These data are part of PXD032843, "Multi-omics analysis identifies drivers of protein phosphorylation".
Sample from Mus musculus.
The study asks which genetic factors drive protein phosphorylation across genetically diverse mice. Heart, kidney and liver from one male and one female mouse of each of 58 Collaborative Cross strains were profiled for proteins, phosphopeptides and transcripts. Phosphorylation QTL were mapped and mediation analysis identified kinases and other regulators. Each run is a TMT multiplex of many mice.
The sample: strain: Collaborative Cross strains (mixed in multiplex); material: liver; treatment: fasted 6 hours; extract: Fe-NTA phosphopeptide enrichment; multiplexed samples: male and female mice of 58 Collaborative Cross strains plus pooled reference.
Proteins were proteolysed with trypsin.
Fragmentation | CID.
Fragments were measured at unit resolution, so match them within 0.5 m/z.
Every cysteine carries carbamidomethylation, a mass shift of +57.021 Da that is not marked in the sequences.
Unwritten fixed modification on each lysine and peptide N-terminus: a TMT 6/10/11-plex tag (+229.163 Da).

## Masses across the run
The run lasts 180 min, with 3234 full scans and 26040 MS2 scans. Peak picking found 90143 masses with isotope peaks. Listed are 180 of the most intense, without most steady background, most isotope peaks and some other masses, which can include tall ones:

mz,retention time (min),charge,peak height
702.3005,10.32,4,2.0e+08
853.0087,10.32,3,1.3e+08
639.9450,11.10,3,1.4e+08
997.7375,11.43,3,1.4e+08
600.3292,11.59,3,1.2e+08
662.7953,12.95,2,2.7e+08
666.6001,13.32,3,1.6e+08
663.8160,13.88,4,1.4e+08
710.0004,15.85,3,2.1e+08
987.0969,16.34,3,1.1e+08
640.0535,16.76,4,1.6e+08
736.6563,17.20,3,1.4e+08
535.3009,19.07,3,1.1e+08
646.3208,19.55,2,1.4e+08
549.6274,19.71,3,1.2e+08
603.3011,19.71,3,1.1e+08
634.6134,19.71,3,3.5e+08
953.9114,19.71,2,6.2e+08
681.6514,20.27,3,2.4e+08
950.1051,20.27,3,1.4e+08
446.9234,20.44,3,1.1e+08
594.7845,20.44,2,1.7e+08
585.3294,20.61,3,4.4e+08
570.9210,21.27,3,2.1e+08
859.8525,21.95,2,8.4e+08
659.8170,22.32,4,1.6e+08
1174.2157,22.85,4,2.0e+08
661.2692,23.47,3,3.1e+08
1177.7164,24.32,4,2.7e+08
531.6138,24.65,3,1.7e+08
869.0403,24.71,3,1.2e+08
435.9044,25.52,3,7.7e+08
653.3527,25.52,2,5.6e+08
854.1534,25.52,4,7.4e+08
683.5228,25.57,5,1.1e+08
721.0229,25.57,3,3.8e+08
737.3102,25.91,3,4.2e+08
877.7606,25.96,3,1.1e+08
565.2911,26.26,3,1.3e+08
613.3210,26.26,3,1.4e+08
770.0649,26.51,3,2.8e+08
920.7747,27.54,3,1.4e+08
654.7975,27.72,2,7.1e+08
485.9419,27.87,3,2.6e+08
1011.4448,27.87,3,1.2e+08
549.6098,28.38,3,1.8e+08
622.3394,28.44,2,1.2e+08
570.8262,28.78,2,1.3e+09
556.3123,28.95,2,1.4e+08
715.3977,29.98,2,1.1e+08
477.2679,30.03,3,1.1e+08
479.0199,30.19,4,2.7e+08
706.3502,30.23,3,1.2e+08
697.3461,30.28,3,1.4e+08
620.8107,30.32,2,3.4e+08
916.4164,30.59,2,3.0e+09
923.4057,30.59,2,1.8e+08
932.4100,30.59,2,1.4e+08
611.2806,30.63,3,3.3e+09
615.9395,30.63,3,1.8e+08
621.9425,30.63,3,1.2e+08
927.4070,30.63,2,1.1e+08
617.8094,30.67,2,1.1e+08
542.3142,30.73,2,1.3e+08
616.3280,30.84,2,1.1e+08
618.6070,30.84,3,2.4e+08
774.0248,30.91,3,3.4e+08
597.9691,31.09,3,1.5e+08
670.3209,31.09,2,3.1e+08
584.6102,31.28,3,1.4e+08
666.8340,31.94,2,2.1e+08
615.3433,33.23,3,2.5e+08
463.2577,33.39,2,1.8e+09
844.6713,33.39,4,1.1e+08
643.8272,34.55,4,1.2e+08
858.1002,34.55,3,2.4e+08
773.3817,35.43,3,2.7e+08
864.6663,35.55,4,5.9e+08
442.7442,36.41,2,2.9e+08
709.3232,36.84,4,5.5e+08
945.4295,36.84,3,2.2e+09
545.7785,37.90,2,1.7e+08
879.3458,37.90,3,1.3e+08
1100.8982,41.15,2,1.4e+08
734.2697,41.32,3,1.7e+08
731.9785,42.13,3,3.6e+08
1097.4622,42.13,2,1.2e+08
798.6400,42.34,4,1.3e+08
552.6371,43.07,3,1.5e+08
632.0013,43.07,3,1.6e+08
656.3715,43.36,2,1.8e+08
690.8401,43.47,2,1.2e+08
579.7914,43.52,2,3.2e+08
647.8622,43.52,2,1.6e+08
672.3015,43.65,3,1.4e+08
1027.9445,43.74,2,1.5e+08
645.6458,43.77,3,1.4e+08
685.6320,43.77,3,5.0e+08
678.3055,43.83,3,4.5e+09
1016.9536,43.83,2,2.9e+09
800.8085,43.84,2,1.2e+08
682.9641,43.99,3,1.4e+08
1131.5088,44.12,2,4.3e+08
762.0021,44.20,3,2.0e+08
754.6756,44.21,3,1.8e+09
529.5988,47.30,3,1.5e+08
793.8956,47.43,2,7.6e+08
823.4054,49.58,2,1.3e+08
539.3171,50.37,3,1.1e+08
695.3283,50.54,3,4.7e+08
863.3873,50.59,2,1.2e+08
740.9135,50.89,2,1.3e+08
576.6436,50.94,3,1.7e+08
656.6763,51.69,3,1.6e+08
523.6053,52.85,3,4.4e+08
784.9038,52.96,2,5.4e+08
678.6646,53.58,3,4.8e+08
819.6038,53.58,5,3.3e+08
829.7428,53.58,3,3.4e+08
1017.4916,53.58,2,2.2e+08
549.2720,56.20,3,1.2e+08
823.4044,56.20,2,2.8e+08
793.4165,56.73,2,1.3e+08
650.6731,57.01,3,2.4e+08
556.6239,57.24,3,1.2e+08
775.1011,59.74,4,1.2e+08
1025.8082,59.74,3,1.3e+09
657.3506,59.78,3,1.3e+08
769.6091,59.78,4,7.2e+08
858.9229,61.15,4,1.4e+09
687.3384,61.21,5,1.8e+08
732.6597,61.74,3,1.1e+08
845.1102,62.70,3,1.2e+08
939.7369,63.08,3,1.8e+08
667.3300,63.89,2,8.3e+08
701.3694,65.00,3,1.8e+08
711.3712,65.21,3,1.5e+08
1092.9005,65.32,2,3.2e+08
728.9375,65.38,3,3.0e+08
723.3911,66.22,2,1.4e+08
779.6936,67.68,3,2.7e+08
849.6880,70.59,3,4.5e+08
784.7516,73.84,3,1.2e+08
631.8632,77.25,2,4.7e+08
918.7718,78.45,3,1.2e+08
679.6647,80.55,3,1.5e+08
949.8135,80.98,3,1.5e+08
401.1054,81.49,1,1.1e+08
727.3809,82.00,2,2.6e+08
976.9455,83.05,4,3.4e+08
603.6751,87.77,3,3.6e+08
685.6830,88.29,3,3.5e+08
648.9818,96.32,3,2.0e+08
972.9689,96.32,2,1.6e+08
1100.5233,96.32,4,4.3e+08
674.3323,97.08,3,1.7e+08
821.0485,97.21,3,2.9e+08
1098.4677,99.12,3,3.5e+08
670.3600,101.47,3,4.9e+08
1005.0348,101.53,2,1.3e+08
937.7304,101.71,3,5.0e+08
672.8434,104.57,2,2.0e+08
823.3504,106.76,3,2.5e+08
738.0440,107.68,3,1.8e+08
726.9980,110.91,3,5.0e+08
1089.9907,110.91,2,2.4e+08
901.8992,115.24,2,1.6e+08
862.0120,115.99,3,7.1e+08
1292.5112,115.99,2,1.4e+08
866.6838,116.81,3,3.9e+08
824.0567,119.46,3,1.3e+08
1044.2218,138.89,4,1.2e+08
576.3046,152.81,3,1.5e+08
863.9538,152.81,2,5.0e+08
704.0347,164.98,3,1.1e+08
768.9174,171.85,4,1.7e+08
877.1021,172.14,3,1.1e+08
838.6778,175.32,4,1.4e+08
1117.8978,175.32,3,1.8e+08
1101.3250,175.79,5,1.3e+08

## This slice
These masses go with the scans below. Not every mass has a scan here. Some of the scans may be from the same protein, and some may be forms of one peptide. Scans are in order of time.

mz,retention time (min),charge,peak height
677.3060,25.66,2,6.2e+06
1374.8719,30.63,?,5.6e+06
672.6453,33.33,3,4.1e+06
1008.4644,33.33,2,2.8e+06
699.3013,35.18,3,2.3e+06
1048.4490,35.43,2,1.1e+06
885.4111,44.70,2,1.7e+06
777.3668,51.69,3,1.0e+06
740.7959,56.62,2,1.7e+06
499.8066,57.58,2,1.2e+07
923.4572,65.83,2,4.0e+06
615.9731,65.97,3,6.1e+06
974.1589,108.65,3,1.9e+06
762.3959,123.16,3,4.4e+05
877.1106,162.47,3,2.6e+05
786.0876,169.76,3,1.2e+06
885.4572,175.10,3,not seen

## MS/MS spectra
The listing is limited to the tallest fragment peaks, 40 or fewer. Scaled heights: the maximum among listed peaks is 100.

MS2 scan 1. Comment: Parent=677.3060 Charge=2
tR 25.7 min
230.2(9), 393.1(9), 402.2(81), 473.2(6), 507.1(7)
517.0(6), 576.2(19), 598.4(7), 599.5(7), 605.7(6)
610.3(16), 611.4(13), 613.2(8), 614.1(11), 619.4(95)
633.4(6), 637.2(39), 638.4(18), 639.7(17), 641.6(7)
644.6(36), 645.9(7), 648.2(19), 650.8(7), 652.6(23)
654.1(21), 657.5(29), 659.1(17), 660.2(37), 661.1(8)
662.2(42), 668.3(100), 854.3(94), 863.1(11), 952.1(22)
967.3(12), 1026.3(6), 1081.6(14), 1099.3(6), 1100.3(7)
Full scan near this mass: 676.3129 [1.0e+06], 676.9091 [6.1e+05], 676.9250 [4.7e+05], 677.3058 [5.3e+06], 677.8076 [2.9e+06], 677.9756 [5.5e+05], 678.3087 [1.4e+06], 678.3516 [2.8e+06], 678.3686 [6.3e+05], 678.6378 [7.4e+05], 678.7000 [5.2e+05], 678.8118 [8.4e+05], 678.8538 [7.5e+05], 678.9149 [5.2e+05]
Fragment ions: y3 +INR (402.2), y4 +D (517.0), b1 +Y (393.1), b2 +N (507.1), b5 +S(+79.97)YD (952.1), y7-H3PO4 (863.1), b3-H3PO4 (576.2), b5-H3PO4 (854.3), b6-H3PO4 (967.3), precursor-H2O 2+ (668.3)
ID: YNS(+79.97)YDINR
Chance of being right: 0.99

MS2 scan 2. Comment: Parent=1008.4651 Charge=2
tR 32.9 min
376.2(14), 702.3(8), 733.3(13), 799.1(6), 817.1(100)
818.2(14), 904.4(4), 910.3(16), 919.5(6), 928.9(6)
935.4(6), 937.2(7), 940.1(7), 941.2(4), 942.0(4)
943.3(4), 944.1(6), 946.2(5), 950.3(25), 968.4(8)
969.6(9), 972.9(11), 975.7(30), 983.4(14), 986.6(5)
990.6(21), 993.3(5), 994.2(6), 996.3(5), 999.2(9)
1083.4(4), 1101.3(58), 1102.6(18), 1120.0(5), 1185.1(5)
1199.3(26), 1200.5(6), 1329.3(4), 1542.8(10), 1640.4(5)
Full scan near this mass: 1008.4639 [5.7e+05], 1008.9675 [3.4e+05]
Fragment ions: y1 +K (376.2), y4 +ELD (733.3), y6 +SD (935.4), y8 +PS(+79.97) (1199.3), b5 (702.3), b6 +D (817.1), b13 (1640.4), y8-H3PO4 (1101.3), b6-H2O (799.1), b8-H3PO4 (983.4), precursor-H2O 2+ (999.2), b6 iso1 (818.2), y8 iso1 (1200.5)
ID: TGQGEDPS(+79.97)SDELDK
Chance of being right: 0.80
Could also be: TGQGEDPSS(+79.97)DELDK - 0.10
Same sequence; the site is what is uncertain.

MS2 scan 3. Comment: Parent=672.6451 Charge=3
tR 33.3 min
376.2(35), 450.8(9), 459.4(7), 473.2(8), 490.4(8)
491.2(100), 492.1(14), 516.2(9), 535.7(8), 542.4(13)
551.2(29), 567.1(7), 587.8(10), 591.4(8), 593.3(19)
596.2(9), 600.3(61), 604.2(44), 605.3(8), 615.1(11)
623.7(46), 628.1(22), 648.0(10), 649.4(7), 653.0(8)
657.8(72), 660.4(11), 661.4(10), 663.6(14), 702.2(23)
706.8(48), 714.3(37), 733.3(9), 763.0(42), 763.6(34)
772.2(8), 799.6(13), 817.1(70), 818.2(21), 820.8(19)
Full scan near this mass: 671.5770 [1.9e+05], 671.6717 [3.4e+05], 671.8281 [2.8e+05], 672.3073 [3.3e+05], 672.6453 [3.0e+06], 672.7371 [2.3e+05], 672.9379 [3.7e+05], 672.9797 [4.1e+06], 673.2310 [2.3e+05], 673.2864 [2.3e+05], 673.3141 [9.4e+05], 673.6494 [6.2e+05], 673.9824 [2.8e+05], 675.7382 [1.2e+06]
Fragment ions: y1 +K (376.2), y2 +D (491.2), y3 +L (604.2), y4 +E (733.3), y8 2+ (600.3), b3 +TGQ (516.2), b5 +GE (702.2), b6 +D (817.1), b11 2+ (706.8), b12 2+ +L (763.0), b13 2+ +D (820.8), y2-H2O (473.2), y8-H3PO4 2+ (551.2), y8-H2O 2+ (591.4), b9-H3PO4 2+ (535.7), b10-H3PO4 2+ (593.3), b12-H3PO4 2+ (714.3), b13-H3PO4 2+ (772.2), y9 2+ or b11-H3PO4 2+ (657.8), y3 iso1 (605.3), b6 iso1 (818.2)
ID: TGQGEDPS(+79.97)SDELDK
Chance of being right: 0.60
Could also be: TGQGEDPSS(+79.97)DELDK - 0.40
Same sequence; the site is what is uncertain.

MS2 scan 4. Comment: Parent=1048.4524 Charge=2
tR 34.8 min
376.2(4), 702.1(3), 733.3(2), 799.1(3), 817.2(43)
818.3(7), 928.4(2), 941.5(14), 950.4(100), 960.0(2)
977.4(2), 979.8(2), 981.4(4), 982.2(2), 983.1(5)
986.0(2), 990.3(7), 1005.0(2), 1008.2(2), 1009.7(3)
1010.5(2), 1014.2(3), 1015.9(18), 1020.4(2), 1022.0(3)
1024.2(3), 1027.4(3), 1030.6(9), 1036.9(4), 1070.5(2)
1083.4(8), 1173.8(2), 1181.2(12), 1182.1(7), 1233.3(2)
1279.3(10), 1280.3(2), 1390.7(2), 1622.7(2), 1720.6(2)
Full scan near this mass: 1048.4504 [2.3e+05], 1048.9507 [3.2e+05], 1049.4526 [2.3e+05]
Fragment ions: y1 +K (376.2), y4 +ELD (733.3), y8 (1279.3), b5 (702.1), b6 +D (817.2), b13 (1720.6), y8-H3PO4 (1181.2), b6-H2O (799.1), b8-H3PO4 (983.1), b13-H3PO4 (1622.7), b6 iso1 (818.3), y8-H3PO4 iso1 (1182.1), y8 iso1 (1280.3)
ID: TGQGEDPS(+79.97)S(+79.97)DELDK
Chance of being right: 0.90

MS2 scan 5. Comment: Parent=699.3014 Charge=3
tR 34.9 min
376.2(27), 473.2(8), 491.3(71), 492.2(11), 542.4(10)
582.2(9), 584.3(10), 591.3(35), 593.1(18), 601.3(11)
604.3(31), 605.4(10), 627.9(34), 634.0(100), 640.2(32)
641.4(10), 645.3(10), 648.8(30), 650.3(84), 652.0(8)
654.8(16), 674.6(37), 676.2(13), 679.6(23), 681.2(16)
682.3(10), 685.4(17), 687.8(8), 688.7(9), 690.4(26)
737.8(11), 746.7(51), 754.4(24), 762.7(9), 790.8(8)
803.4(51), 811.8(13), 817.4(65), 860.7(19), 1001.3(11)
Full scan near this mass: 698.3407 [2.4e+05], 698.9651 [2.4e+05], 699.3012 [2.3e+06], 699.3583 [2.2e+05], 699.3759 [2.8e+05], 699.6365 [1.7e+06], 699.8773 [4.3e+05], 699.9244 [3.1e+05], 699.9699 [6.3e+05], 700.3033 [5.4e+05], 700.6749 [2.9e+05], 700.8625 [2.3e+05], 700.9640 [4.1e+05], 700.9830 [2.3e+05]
Fragment ions: y1 +K (376.2), y2 +D (491.3), y3 +L (604.3), y8 2+ (640.2), y10 2+ +ED (762.7), y11 2+ +G (790.8), b6 (817.4), b11 2+ (746.7), b12 2+ +L (803.4), b13 2+ +D (860.7), y2-H2O (473.2), y9-H3PO4 2+ (648.8), b5-NH3 (685.4), b11-H2O 2+ (737.8), b12-H3PO4 2+ (754.4), b13-H3PO4 2+ (811.8), y8-H3PO4 2+ or y7 2+ (591.3), y3 iso1 (605.4)
ID: TGQGEDPS(+79.97)S(+79.97)DELDK
Chance of being right: 0.99

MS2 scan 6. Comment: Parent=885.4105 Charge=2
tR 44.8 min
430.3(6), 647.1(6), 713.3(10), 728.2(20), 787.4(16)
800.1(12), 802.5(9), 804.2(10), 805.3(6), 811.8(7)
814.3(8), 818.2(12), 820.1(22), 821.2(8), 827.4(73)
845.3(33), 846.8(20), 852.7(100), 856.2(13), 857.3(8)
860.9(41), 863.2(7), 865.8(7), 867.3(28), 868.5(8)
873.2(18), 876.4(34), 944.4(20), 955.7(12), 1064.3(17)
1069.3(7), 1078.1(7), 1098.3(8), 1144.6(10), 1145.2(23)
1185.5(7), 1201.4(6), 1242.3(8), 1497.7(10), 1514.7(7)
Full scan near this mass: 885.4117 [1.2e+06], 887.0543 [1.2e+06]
Fragment ions: y5 (647.1), b2 +SL (430.3), b5 +GPE (713.3), b6 +N (827.4), y7-H3PO4 (845.3), y10-H3PO4 (1185.5), b12-H3PO4 (1497.7), precursor-H2O 2+ (876.4)
ID: SLGPENS(+79.97)ETELER
Chance of being right: 0.85
Could also be: SLGPENSET(+79.97)ELER - 0.10
Same sequence; the site is what is uncertain.

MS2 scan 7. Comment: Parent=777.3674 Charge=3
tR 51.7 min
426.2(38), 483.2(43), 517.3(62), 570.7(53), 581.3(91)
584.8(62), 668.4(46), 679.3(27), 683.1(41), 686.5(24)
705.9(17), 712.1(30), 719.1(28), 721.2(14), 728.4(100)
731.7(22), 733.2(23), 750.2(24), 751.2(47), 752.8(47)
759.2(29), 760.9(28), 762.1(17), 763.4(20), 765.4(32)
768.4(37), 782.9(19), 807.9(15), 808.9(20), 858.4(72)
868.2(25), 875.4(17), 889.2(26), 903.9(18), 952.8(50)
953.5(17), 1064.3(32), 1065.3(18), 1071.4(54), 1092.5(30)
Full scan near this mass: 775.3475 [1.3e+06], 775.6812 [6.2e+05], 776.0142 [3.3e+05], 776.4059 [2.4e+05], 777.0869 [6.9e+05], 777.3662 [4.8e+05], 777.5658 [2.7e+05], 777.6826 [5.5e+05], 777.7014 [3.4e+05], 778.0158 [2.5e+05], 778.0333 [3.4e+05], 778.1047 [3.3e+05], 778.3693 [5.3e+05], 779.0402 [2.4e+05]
Fragment ions: y4 (426.2), y5 +G (483.2), y7 +GQ (668.4), y9 +EA (868.2), y11 +PV (1064.3), y12 2+ +P (581.3), b6 (889.2), b11 2+ (731.7), b16 2+ (952.8), b13-H3PO4 2+ (782.9), b15-H3PO4 2+ (875.4), b16-H3PO4 2+ (903.9), a5 (733.2), y14 2+ or y8-H2O (721.2), y11 iso1 (1065.3)
ID: EESGEQLS(+79.97)PPVEAGQGPPGR
Chance of being right: 0.70
Could also be: EES(+79.97)GEQLSPPVEAGQGPPGR - 0.20
Same sequence; the site is what is uncertain.

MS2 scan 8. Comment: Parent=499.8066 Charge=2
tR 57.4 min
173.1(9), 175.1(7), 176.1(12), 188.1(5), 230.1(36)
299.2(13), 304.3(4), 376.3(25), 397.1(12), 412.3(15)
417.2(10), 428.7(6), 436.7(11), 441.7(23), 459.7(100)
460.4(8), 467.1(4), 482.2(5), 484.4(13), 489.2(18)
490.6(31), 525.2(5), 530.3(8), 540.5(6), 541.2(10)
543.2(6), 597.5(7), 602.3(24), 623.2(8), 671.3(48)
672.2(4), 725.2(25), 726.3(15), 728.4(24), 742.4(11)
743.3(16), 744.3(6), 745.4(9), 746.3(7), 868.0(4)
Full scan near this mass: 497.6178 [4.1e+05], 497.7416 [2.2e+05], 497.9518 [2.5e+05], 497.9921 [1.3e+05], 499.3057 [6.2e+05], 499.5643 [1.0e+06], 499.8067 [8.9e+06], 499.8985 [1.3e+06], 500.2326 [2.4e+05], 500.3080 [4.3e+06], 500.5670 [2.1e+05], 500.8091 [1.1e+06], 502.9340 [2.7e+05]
Fragment ions: -
ID: unknown

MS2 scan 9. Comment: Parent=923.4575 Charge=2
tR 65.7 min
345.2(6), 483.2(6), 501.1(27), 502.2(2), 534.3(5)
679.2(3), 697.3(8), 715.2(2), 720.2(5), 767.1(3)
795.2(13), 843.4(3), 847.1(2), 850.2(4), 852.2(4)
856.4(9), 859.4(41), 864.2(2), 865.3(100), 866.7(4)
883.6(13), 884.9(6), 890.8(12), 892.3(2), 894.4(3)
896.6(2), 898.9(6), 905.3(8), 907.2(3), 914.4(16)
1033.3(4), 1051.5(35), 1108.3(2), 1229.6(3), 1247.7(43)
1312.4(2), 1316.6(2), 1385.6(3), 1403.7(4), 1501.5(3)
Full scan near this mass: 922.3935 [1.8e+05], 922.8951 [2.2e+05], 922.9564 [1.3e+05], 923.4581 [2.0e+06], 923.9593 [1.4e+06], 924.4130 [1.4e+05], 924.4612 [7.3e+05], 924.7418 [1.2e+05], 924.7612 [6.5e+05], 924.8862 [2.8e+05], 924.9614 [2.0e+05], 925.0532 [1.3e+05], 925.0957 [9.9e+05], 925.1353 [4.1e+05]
Fragment ions: y3 +GTK (534.3), y8 (1051.5), y10 +PV (1247.7), y12 +SS(+79.97) (1501.5), b1 +D (345.2), b5 (795.2), b6 +P (892.3), b10 (1312.4), y10-H2O (1229.6), y11-H3PO4 (1316.6), y12-H3PO4 (1403.7), b3-H3PO4 (501.1), b4-NH3 (679.2), b5-H3PO4 (697.3), b8-H2O (1108.3), precursor-H2O 2+ (914.4), b3-H3PO4 iso1 (502.2)
ID: DSS(+79.97)PVPSFGEGTK
Chance of being right: 0.90
Could also be: DS(+79.97)SPVPSFGEGTK - 0.10
Same sequence; the site is what is uncertain.

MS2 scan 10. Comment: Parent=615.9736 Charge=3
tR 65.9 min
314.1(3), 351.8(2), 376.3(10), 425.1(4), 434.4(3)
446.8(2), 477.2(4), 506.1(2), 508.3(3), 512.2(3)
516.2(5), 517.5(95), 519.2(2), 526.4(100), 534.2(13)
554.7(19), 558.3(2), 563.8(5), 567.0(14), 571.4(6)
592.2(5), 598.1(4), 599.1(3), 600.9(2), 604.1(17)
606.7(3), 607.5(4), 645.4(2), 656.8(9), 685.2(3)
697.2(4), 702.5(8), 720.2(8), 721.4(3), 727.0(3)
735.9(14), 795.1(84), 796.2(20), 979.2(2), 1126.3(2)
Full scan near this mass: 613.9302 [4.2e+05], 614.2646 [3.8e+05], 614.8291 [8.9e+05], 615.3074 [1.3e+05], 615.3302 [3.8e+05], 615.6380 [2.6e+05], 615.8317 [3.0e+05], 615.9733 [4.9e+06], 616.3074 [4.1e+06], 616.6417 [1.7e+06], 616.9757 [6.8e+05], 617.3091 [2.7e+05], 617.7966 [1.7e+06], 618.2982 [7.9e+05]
Fragment ions: y1 +K (376.3), y2 +T (477.2), y3 +G (534.2), y5 +GE (720.2), y6 2+ +F (434.4), y8 2+ +PS (526.4), b5 (795.1), b7 +PS (979.2), b8 +F (1126.3), b8 2+ (563.8), b9 2+ +G (592.2), b10 2+ +E (656.8), b11 2+ +G (685.2), b12 2+ +T (735.9), y3-H2O (516.2), y8-H2O 2+ (517.5), y9-H2O 2+ (567.0), b4-H3PO4 (598.1), b5-H3PO4 (697.2), b8-H2O 2+ (554.7), y5 iso1 (721.4), b5 iso1 (796.2)
ID: DSS(+79.97)PVPSFGEGTK
Chance of being right: 0.65
Could also be: DS(+79.97)SPVPSFGEGTK - 0.30
Same sequence; the site is what is uncertain.

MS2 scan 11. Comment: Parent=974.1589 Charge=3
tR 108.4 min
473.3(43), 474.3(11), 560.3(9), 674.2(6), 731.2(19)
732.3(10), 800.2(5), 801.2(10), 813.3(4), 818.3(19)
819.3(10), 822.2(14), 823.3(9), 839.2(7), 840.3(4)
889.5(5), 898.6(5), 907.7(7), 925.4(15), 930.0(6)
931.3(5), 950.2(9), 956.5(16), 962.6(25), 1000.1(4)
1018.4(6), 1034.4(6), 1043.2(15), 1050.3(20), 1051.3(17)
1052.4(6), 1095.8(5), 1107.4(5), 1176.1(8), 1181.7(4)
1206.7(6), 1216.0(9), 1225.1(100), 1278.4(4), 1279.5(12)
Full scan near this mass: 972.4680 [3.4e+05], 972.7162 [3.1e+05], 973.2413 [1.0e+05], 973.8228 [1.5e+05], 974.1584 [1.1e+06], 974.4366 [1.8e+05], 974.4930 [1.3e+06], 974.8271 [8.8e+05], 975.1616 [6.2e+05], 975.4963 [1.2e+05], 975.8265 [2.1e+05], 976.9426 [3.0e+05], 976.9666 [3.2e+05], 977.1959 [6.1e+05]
Fragment ions: y2 +PK (473.3), y3 +S (560.3), y4 +N (674.2), y5 +G (731.2), y6 +S (818.3), y7 +L (931.3), y8 +S (1018.4), b7 (1050.3), b8 +G (1107.4), y6-H2O (800.2), y6-NH3 (801.2), b6-H3PO4 (839.2), b14-H2O 2+ (813.3), b5 or b14 2+ (822.2), y2 iso1 (474.3), y5 iso1 (732.3), y6 iso1 (819.3), b6-H3PO4 iso1 (840.3)
ID: AQS(+79.97)LIDLGSSSSTSSTASLSGNSPK
Chance of being right: 0.60

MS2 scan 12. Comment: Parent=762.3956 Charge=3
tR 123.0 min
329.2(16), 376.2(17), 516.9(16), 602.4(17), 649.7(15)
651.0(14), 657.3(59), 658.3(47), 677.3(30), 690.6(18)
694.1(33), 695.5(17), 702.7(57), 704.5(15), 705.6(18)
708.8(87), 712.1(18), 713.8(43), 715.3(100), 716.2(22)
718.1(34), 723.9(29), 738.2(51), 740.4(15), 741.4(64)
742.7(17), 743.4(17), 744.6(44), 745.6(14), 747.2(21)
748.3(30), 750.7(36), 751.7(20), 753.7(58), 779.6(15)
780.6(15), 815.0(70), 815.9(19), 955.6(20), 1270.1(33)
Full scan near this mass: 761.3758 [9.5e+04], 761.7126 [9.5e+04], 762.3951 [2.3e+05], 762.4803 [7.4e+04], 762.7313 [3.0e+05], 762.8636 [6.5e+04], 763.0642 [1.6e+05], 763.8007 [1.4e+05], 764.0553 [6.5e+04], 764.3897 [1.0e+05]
Fragment ions: -
ID: unidentified

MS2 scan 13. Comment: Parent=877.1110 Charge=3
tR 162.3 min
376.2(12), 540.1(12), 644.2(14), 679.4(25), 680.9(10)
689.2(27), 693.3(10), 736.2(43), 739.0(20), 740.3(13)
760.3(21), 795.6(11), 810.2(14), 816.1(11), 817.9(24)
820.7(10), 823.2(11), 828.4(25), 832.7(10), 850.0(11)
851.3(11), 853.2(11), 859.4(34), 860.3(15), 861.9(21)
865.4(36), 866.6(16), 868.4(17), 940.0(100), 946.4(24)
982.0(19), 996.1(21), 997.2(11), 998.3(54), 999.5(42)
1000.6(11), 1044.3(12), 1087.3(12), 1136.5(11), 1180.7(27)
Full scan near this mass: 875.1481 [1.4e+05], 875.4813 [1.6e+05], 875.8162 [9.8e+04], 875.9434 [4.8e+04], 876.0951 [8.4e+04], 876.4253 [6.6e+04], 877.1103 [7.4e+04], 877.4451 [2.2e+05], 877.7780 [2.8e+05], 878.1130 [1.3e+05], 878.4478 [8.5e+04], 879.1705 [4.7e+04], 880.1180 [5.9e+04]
Fragment ions: y4 (540.1), y6 +AQ (739.0), y7 +A (810.2), y9 +GE (996.1), y14 2+ (816.1), y15 2+ +V (865.4), y18 2+ +ELN (1044.3), b7 (998.3), b10 2+ +PVY (679.4), b11 2+ +L (736.2), a4 (644.2), y9 iso1 (997.2), b7 iso1 (999.5)
ID: LAEELNVPVYLYGEAAQT(+79.97)PSR
Chance of being right: 0.60
Could also be: LAEELNVPVYLYGEAAQTPS(+79.97)R - 0.25
Same sequence; the site is what is uncertain.

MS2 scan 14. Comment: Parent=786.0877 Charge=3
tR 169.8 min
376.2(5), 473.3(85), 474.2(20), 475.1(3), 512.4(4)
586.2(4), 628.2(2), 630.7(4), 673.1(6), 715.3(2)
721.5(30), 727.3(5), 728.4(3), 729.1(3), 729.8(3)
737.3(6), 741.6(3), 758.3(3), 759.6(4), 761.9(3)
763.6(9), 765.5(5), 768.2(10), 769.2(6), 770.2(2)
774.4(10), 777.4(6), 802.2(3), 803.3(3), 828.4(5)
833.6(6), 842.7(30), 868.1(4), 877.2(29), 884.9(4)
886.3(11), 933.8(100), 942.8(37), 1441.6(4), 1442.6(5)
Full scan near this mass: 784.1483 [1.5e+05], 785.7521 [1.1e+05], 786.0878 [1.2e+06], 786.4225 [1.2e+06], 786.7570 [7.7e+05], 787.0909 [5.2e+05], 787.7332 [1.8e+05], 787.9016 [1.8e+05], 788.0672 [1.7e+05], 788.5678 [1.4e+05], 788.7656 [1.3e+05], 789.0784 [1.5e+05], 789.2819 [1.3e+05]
Fragment ions: y1 +K (376.2), y2 +P (473.3), y3 +L (586.2), y5 +ES (802.2), b4 (628.2), b5 +V (727.3), b11 (1441.6), b11 2+ (721.5), b13 2+ +IE (842.7), b14 2+ +S (886.3), b15 2+ +L (942.8), b10-H2O 2+ (630.7), b12-H3PO4 2+ (729.1), b15-H2O 2+ (933.8), y2 iso1 (474.2)
ID: LDGLVDT(+79.97)PTGYIESLPK
Chance of being right: 0.80
Could also be: LDGLVDTPT(+79.97)GYIESLPK - 0.10; LDGLVDTPTGY(+79.97)IESLPK - 0.10
Same sequence; the site is what is uncertain.

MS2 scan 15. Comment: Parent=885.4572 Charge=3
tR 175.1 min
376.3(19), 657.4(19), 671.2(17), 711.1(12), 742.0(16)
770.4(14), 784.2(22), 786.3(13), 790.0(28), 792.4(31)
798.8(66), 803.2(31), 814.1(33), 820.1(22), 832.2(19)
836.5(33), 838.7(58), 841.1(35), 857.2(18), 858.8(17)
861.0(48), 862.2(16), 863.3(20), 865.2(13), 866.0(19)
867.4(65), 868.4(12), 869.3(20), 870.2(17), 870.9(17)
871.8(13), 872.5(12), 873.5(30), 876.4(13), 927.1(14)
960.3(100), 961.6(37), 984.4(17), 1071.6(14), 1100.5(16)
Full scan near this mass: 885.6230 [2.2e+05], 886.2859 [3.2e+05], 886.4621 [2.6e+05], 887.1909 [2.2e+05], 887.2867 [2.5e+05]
Fragment ions: y5 (671.2), y6 +L (784.2), y8 +SL (984.4), y13 2+ (742.0), b6 (960.3), b15-H2O 2+ (927.1), b18 2+ or y19 2+ (1100.5)
ID: IIEYLVPDSGPEQSLLDTS(+79.97)LR
Chance of being right: 0.40
Could also be: IIEYLVPDSGPEQSLLDT(+79.97)SLR - 0.20; IIEYLVPDSGPEQS(+79.97)LLDTSLR - 0.15
Same sequence; the site is what is uncertain.

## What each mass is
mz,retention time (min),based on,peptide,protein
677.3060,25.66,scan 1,YNS(+79.97)YDINR,Dennd5b
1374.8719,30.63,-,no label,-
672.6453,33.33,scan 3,TGQGEDPS(+79.97)SDELDK (site uncertain),Ufl1
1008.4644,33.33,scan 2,TGQGEDPS(+79.97)SDELDK (site uncertain),Ufl1
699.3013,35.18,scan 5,TGQGEDPS(+79.97)S(+79.97)DELDK,Ufl1
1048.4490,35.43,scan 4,TGQGEDPS(+79.97)S(+79.97)DELDK,Ufl1
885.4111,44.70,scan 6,SLGPENS(+79.97)ETELER (site uncertain),Shtn1
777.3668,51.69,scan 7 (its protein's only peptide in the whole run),EESGEQLS(+79.97)PPVEAGQGPPGR (site uncertain),Zbtb16 (rests on one peptide)
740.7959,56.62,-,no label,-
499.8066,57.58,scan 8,no label,-
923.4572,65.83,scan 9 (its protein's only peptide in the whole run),DSS(+79.97)PVPSFGEGTK (site uncertain),Fam98c (rests on one peptide)
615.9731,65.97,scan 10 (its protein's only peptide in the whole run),DSS(+79.97)PVPSFGEGTK (site uncertain),Fam98c (rests on one peptide)
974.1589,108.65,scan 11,AQS(+79.97)LIDLGSSSSTSSTASLSGNSPK (uncertain),"Itsn2, if the peptide is right"
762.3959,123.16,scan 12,no label,-
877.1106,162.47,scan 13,LAEELNVPVYLYGEAAQT(+79.97)PSR (site uncertain),Ftcd
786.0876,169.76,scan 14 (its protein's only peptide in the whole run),LDGLVDT(+79.97)PTGYIESLPK (site uncertain),Nap1l1 (rests on one peptide)
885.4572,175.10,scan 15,IIEYLVPDSGPEQSLLDTS(+79.97)LR (only a guess),"Ftcd, if the peptide is right"